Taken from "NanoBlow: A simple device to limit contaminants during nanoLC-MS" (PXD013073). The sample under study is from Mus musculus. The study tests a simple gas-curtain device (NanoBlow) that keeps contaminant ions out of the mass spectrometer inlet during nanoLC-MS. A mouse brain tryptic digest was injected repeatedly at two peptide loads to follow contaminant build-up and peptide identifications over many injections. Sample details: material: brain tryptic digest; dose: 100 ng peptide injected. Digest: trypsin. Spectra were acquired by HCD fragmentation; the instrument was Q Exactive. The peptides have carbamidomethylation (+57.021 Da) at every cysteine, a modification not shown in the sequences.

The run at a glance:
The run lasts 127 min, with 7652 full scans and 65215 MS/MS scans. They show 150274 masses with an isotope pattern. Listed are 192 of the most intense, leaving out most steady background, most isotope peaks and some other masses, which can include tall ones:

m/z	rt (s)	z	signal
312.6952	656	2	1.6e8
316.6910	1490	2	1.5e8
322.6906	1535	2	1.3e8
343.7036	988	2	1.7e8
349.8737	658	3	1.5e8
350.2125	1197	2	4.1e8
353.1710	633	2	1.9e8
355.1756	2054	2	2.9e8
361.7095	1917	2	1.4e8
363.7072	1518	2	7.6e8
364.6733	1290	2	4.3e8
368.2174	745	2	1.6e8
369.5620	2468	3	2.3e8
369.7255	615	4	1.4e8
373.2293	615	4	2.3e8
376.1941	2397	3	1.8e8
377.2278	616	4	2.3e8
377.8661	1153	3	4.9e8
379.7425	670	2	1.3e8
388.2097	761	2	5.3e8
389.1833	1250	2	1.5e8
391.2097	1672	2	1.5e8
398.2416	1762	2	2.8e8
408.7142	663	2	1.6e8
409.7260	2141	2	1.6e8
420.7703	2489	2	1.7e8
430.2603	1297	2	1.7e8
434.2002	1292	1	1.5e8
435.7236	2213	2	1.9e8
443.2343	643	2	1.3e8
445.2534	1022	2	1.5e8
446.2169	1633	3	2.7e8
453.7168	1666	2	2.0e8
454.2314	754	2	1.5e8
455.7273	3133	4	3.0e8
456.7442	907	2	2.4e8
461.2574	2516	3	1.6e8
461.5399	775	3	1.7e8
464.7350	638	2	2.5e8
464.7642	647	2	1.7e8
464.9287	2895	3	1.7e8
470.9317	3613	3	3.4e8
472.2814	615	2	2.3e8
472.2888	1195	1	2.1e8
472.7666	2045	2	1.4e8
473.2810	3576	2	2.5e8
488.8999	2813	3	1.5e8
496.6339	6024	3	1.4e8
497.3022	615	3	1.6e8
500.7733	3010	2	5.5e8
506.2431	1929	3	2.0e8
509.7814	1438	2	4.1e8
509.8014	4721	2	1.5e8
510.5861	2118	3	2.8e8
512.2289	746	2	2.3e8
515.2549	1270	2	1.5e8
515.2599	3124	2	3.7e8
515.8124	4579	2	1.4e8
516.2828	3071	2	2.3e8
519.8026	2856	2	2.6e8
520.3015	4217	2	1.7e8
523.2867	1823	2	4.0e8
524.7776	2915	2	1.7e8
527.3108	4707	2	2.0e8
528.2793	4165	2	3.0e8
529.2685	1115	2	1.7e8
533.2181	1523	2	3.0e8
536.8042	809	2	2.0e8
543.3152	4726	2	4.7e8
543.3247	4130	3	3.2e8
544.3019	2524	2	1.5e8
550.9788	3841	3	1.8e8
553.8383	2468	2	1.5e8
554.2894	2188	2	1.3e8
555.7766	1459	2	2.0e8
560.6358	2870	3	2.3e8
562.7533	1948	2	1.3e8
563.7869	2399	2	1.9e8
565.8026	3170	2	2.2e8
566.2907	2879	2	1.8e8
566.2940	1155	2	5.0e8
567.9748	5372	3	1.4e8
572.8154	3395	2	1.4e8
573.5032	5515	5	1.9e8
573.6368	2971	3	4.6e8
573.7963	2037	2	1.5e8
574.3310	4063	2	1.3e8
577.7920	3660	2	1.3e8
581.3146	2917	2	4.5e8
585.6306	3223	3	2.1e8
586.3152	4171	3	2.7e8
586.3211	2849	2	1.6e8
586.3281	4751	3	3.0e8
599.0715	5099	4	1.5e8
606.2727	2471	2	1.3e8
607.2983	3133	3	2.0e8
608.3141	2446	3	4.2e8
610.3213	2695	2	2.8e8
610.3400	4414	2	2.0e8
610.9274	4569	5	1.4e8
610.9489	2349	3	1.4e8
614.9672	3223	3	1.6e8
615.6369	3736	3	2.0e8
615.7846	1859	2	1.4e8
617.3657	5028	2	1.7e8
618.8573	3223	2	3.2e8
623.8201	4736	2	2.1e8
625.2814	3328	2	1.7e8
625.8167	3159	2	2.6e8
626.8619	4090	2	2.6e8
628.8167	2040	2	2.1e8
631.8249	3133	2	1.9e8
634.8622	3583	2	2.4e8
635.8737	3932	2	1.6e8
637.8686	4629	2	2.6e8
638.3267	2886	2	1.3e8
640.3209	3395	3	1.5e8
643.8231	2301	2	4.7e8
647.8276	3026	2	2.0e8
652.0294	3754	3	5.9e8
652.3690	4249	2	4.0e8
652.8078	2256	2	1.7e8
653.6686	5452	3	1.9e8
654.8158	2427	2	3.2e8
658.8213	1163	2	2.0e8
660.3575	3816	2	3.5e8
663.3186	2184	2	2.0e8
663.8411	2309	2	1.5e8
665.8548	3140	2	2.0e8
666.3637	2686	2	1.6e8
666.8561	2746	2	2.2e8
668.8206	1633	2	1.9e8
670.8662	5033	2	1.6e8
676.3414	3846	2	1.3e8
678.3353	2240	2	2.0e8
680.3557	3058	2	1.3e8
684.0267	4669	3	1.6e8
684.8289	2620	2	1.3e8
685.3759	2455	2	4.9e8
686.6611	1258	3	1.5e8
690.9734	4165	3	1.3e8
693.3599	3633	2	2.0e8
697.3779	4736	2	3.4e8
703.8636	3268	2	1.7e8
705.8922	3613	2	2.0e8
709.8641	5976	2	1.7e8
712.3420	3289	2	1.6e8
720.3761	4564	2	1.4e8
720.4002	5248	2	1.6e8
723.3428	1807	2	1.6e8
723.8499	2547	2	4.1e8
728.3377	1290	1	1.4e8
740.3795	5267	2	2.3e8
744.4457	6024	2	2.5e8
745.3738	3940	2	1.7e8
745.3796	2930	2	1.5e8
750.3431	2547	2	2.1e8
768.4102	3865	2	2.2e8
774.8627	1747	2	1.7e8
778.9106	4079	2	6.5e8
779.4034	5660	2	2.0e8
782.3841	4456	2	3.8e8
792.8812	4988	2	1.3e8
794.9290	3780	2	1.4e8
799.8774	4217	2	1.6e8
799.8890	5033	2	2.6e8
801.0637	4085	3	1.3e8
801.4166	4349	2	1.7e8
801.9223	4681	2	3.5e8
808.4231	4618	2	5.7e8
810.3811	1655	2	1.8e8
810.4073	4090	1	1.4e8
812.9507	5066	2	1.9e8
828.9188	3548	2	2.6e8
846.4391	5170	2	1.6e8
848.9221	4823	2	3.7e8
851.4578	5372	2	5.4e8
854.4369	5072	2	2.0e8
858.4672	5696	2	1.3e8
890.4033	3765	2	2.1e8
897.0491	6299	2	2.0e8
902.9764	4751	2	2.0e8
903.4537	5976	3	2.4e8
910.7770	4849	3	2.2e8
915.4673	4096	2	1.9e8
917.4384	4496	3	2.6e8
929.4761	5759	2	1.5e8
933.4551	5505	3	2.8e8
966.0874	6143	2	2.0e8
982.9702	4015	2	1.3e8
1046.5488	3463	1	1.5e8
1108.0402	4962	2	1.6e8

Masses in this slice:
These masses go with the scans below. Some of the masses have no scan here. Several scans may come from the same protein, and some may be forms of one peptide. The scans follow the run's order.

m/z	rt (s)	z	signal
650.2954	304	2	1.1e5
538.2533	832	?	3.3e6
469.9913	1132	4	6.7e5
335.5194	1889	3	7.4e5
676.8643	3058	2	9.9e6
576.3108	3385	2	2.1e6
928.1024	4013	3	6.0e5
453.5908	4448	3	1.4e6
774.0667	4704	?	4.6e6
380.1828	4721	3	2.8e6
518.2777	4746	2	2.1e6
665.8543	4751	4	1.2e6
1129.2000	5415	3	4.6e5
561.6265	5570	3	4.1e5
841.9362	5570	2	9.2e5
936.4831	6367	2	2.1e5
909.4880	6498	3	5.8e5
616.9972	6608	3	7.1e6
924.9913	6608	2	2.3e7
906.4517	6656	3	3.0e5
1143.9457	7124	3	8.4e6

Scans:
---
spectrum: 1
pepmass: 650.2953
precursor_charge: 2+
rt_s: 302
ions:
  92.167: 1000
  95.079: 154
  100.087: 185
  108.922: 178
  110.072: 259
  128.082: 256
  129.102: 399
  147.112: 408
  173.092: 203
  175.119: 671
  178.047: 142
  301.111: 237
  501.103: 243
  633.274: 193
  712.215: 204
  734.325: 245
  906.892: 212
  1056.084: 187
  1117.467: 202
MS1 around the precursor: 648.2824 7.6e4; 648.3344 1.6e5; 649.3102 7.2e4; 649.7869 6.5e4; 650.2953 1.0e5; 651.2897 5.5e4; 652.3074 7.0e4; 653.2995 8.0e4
Suggested sequence: unidentified

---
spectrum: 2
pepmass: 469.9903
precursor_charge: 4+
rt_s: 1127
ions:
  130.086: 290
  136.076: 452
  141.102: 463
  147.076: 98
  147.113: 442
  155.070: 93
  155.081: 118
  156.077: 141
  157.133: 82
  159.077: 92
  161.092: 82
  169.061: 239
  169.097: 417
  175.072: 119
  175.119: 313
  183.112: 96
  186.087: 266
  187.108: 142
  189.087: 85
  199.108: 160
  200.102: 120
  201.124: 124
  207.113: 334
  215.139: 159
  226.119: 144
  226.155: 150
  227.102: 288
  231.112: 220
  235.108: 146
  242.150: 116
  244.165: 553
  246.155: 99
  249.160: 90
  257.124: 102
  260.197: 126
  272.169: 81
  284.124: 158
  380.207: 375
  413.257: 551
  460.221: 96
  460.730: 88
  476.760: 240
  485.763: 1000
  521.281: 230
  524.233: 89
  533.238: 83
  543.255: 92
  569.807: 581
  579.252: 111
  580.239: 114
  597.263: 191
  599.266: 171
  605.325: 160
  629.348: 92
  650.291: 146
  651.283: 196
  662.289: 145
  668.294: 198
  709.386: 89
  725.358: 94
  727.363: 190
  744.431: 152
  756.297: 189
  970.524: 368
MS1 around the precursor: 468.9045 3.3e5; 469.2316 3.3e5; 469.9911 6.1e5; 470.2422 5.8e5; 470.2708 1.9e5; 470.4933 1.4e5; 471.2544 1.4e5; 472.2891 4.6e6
Suggested sequence: GQAGPEGAAPAPEEDKKPK
Probability correct: 99%
Source protein: Hypoxia up-regulated protein 1 (Hyou1, Q9JKR6)
What each peak is: 130.086 y1-NH3; 141.102 internal AP-CO; 147.113 y1; 155.081 internal GP; 169.061 b2-NH3; 169.097 internal AP; 186.087 b2; 199.108 internal PE-CO; 200.102 internal QA; 226.119 internal AGP; 226.155 y2-H2O; 227.102 internal PE; 244.165 y2; 257.124 b3; 284.124 internal GPE; 380.207 y10 3+; 476.760 y8-H2O 2+; 485.763 y8 2+; 521.281 y9 2+; 524.233 internal PAPEE; 569.807 y10 2+; 579.252 b7-H2O; 580.239 b7-NH3; 597.263 b7; 599.266 internal PEEDK; 605.325 y11 2+; 650.291 b8-H2O; 668.294 b8; 725.358 y14-NH3 2+; 727.363 internal PEEDKK; 744.431 y6; 970.524 y8

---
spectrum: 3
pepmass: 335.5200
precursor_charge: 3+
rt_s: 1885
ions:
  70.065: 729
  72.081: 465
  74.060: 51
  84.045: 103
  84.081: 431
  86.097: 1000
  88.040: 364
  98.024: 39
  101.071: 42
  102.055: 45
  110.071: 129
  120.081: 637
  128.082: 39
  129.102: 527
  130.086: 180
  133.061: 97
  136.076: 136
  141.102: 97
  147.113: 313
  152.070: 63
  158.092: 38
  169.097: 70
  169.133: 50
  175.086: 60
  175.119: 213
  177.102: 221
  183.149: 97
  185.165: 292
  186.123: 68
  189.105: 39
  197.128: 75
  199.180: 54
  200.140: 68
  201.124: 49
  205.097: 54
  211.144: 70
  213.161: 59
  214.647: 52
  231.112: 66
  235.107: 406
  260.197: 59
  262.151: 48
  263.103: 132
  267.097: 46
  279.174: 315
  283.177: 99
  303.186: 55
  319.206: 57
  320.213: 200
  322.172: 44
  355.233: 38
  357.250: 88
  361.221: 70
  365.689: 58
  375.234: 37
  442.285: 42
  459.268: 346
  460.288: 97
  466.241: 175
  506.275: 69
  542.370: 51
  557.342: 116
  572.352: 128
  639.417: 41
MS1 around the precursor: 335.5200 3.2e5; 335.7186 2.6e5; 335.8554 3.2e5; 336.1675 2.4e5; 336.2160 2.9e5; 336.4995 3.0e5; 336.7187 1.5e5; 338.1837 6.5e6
Suggested sequence: SSAVTMAPIK
Probability correct: 40%
Source protein: Peroxiredoxin-5, mitochondrial (Prdx5, P99029), if the peptide is right
What each peak is: 70.065 imm. P; 72.081 imm. V; 74.060 y1 2+; 84.081 imm. K-NH3; 86.097 imm. L/I; 129.102 y1-H2O; 130.086 y1-NH3; 147.113 y1; 214.647 y4 2+; 260.197 y2; 357.250 y3

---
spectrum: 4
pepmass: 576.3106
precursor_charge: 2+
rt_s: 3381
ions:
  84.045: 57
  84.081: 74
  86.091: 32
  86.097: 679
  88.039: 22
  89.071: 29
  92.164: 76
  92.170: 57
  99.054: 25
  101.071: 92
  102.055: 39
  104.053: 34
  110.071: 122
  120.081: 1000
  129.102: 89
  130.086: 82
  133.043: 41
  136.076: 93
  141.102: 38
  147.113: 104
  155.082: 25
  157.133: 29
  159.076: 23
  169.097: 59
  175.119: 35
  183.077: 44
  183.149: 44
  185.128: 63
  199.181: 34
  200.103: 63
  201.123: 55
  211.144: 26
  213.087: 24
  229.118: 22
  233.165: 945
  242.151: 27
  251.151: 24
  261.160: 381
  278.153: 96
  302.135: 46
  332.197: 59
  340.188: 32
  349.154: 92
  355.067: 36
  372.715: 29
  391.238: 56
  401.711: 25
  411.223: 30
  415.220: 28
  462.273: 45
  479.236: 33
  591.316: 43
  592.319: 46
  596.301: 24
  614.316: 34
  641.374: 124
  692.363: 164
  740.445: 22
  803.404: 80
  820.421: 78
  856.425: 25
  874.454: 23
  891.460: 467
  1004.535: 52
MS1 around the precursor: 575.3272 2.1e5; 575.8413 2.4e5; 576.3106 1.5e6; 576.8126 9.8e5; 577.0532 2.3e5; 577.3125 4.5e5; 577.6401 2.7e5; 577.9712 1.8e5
Suggested sequence: FLAQTEALMK
Probability correct: 99%
Source protein: Glucose-6-phosphate isomerase (Gpi, P06745)
What each peak is: 84.045 imm. E-H2O; 84.081 imm. K-NH3; 86.097 imm. L/I; 101.071 imm. Q; 102.055 imm. E; 104.053 imm. M; 120.081 imm. F; 129.102 y1-H2O; 130.086 y1-NH3; 147.113 y1; 157.133 internal LA-CO; 185.128 internal LA; 200.103 internal AQ; 233.165 a2; 261.160 b2; 278.153 y2; 302.135 internal TEA; 332.197 b3; 391.238 y3; 401.711 y7-H2O 2+; 415.220 internal TEAL; 462.273 y4; 591.316 y5; 692.363 y6; 803.404 y7-NH3; 820.421 y7; 891.460 y8; 1004.535 y9

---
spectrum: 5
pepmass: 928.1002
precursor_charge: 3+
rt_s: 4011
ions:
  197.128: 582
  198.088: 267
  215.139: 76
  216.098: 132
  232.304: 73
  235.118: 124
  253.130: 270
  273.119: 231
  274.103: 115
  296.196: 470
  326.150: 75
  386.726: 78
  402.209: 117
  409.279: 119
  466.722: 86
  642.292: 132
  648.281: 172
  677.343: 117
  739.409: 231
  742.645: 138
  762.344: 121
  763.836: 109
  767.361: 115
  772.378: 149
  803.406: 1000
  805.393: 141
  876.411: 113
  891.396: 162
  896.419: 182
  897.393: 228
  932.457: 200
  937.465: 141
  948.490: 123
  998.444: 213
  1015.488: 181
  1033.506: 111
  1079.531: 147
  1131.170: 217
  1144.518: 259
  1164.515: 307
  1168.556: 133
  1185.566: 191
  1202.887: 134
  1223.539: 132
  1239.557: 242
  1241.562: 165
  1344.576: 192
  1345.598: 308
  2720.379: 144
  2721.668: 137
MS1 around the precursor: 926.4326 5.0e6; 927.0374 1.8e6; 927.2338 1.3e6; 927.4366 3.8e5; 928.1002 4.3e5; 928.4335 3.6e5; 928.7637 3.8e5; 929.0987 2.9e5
Suggested sequence: AYH(ox)EQLSVAEITNACFEPANQM(ox)VK
Probability correct: 35%
Source protein: Tubulin alpha-1A chain (Tuba1a, P68369) (or a close relative), if the peptide is right
What each peak is: 402.209 y7 2+; 466.722 y8 2+; 739.409 y7-CH4SO; 772.378 b14 2+; 803.406 y7; 932.457 y8; 998.444 b9-NH3; 1015.488 b9; 1079.531 y9; 1144.518 b10; 1239.557 y10

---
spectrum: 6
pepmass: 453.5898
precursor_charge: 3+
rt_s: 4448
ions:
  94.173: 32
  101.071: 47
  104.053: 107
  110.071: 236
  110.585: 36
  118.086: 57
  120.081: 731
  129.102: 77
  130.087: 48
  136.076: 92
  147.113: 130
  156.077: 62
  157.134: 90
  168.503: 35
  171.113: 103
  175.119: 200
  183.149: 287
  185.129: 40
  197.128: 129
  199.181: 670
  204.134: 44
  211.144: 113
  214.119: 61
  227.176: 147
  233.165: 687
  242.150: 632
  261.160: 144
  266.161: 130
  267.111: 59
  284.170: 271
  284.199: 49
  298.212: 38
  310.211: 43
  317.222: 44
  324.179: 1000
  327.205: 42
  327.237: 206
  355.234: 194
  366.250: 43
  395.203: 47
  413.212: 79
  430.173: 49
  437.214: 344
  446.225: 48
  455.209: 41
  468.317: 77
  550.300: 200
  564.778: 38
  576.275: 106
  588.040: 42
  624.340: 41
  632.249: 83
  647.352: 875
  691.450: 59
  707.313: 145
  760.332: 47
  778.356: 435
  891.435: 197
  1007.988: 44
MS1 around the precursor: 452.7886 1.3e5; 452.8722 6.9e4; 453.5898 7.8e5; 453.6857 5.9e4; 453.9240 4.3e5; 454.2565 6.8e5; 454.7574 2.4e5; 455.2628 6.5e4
Suggested sequence: ILGALIAMYEHK
Probability correct: 99%
Source protein: Glucose-6-phosphate isomerase (Gpi, P06745)
What each peak is: 104.053 imm. M; 110.071 imm. H; 129.102 y1-H2O; 130.087 y1-NH3; 136.076 imm. Y; 147.113 y1; 199.181 a2; 227.176 b2; 242.150 internal LGA; 266.161 y2-H2O; 284.170 y2; 284.199 b3; 298.212 internal ALI; 327.237 a4; 355.234 b4; 395.203 y3-H2O; 413.212 y3; 430.173 internal YEH; 437.214 y7-H2O 2+; 446.225 y7 2+; 468.317 b5; 576.275 y4; 707.313 y5; 760.332 y6-H2O; 778.356 y6; 891.435 y7

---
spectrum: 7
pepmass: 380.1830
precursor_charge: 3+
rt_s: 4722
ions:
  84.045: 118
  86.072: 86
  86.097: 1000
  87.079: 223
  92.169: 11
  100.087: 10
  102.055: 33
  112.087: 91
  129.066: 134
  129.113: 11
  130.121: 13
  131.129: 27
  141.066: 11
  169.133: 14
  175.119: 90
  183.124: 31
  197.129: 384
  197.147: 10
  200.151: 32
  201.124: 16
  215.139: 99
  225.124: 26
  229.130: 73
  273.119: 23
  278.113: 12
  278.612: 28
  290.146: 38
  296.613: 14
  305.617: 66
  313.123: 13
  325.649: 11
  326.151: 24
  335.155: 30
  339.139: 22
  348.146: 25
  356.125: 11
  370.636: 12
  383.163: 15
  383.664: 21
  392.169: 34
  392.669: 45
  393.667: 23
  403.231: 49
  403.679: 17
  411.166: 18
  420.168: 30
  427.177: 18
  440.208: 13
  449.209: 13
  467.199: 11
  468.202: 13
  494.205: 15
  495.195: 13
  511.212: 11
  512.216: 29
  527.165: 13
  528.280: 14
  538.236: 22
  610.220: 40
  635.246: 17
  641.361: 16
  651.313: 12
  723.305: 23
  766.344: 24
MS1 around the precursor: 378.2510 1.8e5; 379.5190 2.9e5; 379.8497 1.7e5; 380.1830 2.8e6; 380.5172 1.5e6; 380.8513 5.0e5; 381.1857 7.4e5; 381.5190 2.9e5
Suggested sequence: unknown

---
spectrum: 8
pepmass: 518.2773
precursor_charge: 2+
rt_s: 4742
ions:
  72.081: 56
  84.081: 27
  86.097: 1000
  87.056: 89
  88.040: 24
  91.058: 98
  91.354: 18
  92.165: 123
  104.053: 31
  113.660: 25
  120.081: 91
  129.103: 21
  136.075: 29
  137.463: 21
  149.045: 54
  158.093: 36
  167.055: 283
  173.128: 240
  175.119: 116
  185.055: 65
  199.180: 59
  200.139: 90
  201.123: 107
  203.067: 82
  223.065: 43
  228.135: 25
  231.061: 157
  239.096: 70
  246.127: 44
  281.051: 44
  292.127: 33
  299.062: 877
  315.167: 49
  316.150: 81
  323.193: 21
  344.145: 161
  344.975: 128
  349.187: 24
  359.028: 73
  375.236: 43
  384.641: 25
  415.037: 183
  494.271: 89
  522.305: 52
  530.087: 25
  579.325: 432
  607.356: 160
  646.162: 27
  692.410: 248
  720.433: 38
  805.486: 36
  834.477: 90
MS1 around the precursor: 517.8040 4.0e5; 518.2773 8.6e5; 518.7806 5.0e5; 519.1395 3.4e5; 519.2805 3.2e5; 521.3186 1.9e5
Suggested sequence: DDLLGFSLR
Probability correct: 99%
Source protein: Phosphoserine aminotransferase (Psat1, Q99K85)
What each peak is: 86.097 imm. L/I; 88.040 a1; 120.081 imm. F; 158.093 y1-NH3; 173.128 internal SL-CO; 175.119 y1; 201.123 internal SL; 203.067 a2; 231.061 b2; 292.127 internal GFS; 316.150 a3; 344.145 b3; 375.236 y3; 522.305 y4; 579.325 y5; 692.410 y6; 805.486 y7

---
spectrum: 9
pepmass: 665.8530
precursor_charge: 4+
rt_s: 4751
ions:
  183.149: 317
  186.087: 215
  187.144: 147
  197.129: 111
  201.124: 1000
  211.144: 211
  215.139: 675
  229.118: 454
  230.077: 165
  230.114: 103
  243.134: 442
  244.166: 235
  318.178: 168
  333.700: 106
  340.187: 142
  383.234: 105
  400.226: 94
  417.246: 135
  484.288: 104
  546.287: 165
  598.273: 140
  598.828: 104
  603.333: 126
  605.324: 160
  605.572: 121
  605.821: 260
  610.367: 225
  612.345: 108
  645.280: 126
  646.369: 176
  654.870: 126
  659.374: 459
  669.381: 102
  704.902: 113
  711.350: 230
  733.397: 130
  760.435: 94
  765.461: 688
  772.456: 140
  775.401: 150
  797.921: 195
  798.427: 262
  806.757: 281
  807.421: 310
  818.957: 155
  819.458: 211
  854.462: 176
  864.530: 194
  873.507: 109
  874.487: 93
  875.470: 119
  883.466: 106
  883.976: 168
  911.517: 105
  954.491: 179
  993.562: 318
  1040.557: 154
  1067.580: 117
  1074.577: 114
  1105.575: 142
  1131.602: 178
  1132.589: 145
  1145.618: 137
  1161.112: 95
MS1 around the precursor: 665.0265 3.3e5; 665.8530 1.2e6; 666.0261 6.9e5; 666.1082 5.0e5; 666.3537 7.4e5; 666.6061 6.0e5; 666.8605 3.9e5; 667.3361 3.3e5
Suggested sequence: LEPLEEEIIEENTKPHIMLVQR
Probability correct: 90%
Source protein: N-terminal EF-hand calcium-binding protein 1 (Necab1, Q8BG18)
What each peak is: 215.139 a2; 243.134 b2; 340.187 b3; 598.273 internal PLEEE; 603.333 y10-NH3 2+; 605.324 y20 4+; 605.572 y20 4+ iso1; 605.821 y20 4+ iso2; 646.369 y5; 711.350 b6; 733.397 y12 2+; 797.921 y13 2+; 798.427 y13 2+ iso1; 806.757 y20 3+; 854.462 y14 2+; 993.562 y8; 1161.112 y19 2+

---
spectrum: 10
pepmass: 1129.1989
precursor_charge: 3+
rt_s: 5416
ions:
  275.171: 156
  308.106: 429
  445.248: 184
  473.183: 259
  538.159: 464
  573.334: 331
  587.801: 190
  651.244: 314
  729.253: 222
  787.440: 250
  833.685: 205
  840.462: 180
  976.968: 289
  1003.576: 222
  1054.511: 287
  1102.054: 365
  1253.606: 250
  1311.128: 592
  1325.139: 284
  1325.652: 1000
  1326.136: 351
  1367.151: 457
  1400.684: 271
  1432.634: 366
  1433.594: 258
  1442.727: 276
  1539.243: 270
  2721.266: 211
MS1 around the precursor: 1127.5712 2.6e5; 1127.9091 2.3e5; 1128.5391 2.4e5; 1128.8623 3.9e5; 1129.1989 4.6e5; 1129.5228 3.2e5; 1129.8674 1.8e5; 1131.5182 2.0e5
Suggested sequence: FCDDILDSYFRPGPGGVSPAGQEMVDANLQK at M+2
Probability correct: 65%
Next best: FCDDILDSYFRPGPGGVSPAGQ(deam)EMVDANLQK at M+1, probability 25%
Either deamidation, or the instrument picked a heavier isotope.
Source protein: Metaxin (Mtx3, D3YTP3)
What each peak is (best match): 275.171 y2; 308.106 b2; 538.159 b4; 573.334 y5; 651.244 b5; 787.440 y7; 1367.151 y26 2+; 1400.684 y13; 1432.634 b11

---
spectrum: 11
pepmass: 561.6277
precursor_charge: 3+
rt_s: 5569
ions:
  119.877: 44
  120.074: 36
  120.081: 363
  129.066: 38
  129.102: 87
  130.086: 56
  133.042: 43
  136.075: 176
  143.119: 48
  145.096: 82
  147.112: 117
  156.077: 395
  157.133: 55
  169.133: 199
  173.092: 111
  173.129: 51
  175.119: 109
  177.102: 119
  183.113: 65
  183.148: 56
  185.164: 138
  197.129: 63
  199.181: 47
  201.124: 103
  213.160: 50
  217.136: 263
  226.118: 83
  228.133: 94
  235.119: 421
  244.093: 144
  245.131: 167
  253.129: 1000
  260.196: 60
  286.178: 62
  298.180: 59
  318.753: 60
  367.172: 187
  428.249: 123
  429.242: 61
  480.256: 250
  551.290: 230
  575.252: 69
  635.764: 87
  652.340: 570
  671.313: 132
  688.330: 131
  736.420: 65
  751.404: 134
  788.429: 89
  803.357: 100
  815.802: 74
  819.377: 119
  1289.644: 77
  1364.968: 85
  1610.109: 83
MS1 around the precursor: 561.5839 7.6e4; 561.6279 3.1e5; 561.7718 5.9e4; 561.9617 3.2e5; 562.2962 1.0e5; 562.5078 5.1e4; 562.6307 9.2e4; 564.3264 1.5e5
Suggested sequence: LMNESLMLVTALNPH
Probability correct: 99%
Source protein: Fumarate hydratase, mitochondrial (Fh, P97807)
What each peak is: 145.096 internal TA-CO; 156.077 y1; 173.092 internal TA; 173.129 internal SL-CO; 183.113 internal SL-H2O; 185.164 internal LV-CO; 201.124 internal SL; 213.160 internal LV; 217.136 a2; 228.133 internal LN; 235.119 y2-H2O; 244.093 internal NE; 245.131 b2; 253.129 y2; 286.178 internal TAL; 367.172 y3; 480.256 y4; 551.290 y5; 575.252 b5; 652.340 y6; 671.313 b6-NH3; 688.330 b6; 751.404 y7; 819.377 b7

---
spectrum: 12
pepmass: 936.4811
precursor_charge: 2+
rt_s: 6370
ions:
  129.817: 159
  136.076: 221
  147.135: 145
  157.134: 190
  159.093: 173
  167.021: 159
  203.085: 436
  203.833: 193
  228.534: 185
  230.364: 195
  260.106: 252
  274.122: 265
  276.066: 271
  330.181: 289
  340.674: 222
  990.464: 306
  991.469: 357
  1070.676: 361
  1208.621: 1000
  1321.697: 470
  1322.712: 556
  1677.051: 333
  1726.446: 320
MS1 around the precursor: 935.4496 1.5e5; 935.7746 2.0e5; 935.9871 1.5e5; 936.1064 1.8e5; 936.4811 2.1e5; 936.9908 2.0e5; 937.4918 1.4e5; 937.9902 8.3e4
Suggested sequence: AMAYLKIQRYEEAER at M+1
Probability correct: 60%
Source protein: RNA polymerase II-associated protein 3 (Rpap3, Q9D706), if the peptide is right
What each peak is: 136.076 imm. Y; 203.085 b2; 274.122 b3; 1321.697 y10

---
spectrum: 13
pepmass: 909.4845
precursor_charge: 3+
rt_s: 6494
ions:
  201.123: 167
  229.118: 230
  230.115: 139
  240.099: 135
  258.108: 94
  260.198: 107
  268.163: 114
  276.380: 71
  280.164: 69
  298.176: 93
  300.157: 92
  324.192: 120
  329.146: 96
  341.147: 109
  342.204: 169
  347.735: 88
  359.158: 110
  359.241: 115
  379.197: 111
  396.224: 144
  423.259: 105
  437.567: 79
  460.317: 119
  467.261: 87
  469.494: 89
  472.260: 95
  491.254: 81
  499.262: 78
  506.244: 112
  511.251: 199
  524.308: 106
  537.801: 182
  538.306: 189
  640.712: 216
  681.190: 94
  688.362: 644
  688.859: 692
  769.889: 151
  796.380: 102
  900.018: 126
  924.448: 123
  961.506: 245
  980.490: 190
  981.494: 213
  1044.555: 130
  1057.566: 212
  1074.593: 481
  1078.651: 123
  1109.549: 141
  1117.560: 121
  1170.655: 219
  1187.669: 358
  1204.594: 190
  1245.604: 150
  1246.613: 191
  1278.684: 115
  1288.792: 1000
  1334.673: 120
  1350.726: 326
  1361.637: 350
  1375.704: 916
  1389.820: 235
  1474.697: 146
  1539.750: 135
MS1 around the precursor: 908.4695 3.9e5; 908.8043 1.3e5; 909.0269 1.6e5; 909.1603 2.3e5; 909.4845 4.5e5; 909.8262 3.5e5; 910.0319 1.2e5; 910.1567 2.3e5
Suggested sequence: QVEHPLLSGLLYPGLQALDEEYLK at M+1
Probability correct: 85%
Source protein: Tyrosine--tRNA ligase, cytoplasmic (Yars1, Q91WQ3)
What each peak is: 260.198 y2; 268.163 internal PGL; 300.157 internal ALD; 396.224 internal PGLQ; 423.259 y3; 467.261 internal PGLQA; 472.260 b9-H2O 2+; 537.801 b10 2+; 538.306 b10 2+ iso1; 688.362 y12 2+; 688.859 y12 2+ iso1; 769.889 y13 2+; 796.380 y6; 961.506 b9; 980.490 y8; 981.494 y8 iso1; 1057.566 b10-NH3; 1074.593 b10; 1170.655 b11-NH3; 1187.669 b11; 1204.594 y10-NH3; 1350.726 b12; 1375.704 y12

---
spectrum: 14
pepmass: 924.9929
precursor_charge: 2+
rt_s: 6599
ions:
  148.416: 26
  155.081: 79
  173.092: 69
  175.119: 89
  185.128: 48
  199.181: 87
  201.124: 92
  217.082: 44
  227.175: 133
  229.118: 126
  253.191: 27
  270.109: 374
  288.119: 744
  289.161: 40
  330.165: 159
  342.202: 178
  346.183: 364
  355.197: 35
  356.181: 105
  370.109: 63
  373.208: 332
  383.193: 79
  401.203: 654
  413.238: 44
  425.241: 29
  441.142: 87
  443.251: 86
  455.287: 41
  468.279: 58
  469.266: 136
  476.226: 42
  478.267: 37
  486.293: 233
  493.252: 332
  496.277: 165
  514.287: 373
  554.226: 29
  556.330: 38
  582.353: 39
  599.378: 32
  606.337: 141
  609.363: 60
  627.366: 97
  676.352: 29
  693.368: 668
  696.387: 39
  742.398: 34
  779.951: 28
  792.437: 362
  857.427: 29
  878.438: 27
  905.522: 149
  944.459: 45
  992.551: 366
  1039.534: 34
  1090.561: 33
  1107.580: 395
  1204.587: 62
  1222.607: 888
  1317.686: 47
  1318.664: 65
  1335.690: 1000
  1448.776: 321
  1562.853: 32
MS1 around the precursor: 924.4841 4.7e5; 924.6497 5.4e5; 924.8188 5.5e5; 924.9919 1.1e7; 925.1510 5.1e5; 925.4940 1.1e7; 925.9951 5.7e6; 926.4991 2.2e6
Suggested sequence: ATDLLLDDSLVSLFGNR
Probability correct: 99%
Source protein: Peroxiredoxin-5, mitochondrial (Prdx5, P99029)
What each peak is: 155.081 b2-H2O; 173.092 b2; 175.119 y1; 199.181 internal LL-CO; 201.124 internal SL; 217.082 internal TD; 227.175 internal LL; 229.118 internal DL; 270.109 b3-H2O; 288.119 b3; 289.161 y2; 330.165 internal TDL; 342.202 internal DLL; 346.183 y3; 373.208 a4; 383.193 b4-H2O; 401.203 b4; 443.251 internal TDLL; 455.287 internal DLLL; 476.226 y4-NH3; 486.293 a5; 493.252 y4; 496.277 b5-H2O; 514.287 b5; 599.378 a6; 606.337 y5; 609.363 b6-H2O; 627.366 b6; 693.368 y6; 742.398 b7; 792.437 y7; 857.427 b8; 905.522 y8; 944.459 b9; 992.551 y9; 1039.534 b10-H2O; 1090.561 y10-NH3; 1107.580 y10; 1204.587 y11-H2O; 1222.607 y11; 1317.686 y12-H2O; 1318.664 y12-NH3; 1335.690 y12; 1448.776 y13

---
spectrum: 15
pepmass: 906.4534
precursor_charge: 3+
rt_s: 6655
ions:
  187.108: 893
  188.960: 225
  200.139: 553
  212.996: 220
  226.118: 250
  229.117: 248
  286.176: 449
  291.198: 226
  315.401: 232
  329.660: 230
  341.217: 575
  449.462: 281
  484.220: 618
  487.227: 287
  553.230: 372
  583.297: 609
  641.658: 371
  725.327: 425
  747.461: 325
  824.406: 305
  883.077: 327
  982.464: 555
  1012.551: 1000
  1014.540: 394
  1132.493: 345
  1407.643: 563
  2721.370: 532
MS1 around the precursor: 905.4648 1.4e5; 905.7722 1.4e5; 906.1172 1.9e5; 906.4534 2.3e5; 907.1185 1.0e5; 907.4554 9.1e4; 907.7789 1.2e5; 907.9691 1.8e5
Suggested sequence: unassigned

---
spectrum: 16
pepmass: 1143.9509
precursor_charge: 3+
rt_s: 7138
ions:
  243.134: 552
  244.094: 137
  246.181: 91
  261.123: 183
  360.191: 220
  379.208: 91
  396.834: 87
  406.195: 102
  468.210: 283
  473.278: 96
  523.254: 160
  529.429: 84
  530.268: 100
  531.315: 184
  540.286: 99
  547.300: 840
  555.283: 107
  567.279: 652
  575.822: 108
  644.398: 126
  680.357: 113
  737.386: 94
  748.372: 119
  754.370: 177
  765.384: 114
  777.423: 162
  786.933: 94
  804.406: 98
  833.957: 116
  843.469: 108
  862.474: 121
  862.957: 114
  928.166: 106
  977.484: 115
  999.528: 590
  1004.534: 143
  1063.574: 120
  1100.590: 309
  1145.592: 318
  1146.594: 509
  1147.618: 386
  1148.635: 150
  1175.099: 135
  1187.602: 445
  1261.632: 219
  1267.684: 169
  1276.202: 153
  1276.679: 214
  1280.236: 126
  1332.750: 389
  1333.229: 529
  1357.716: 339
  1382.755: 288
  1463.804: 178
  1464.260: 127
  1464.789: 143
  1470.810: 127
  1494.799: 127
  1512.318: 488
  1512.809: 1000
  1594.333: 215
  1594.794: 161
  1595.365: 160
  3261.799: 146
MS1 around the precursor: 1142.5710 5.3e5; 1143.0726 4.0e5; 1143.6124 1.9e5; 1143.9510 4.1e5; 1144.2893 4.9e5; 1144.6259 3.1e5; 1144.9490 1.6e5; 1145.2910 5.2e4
Suggested sequence: EIYPYVIQ(deam)ELRPTLNELGISTPEELGLDKV
Probability correct: 80%
Next best: EIYPYVIQELRPTLN(deam)ELGISTPEELGLDKV, probability 15%
The fragments leave the site open.
Source protein: Cytochrome c oxidase subunit 5A, mitochondrial (Cox5a, P12787)
What each peak is (best match): 243.134 b2; 244.094 internal NE; 246.181 y2; 261.123 internal YP; 360.191 internal PYV; 406.195 b3; 473.278 internal PYVI; 523.254 internal YPYV; 531.315 y5; 644.398 y6; 737.386 a6; 765.384 b6; 999.528 y9; 1004.534 y19-NH3 2+; 1100.590 y10; 1147.618 y21 2+; 1187.602 y11; 1267.684 y23-H2O 2+; 1276.679 y23 2+; 1333.229 y24 2+; 1357.716 y13; 1382.755 y25 2+; 1464.260 y26 2+; 1470.810 y14; 1512.809 y27 2+; 1594.333 y28 2+

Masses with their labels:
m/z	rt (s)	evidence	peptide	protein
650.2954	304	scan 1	unassigned	-
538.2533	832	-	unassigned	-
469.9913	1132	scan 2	GQAGPEGAAPAPEEDKKPK	Hyou1
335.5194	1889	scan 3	SSAVTMAPIK (only a guess)	Prdx5, if the peptide is right
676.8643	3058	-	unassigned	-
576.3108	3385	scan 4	FLAQTEALMK	Gpi
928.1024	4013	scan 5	AYH(ox)EQLSVAEITNACFEPANQM(ox)VK (only a guess)	Tuba1a (or a close relative), if the peptide is right
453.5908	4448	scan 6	ILGALIAMYEHK	Gpi
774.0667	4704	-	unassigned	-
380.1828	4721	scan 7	unassigned	-
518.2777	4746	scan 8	DDLLGFSLR	Psat1
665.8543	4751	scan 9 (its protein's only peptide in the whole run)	LEPLEEEIIEENTKPHIMLVQR	Necab1 (rests on one peptide)
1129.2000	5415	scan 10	FCDDILDSYFRPGPGGVSPAGQEMVDANLQK at M+2 (uncertain)	Mtx3
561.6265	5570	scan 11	LMNESLMLVTALNPH	Fh
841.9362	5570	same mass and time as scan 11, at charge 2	LMNESLMLVTALNPH	Fh
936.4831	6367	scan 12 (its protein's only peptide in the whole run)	AMAYLKIQRYEEAER at M+1 (uncertain)	Rpap3, if the peptide is right (rests on one peptide)
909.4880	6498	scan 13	QVEHPLLSGLLYPGLQALDEEYLK at M+1	Yars1
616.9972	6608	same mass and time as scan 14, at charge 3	ATDLLLDDSLVSLFGNR	Prdx5
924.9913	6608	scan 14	ATDLLLDDSLVSLFGNR	Prdx5
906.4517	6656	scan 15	unassigned	-
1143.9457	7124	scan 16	EIYPYVIQ(deam)ELRPTLNELGISTPEELGLDKV (site uncertain)	Cox5a

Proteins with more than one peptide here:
- Scans 4 and 6: 2 peptides of Glucose-6-phosphate isomerase (Gpi, P06745). These scans cover residues 429-438 and 486-497 of its 558 residues.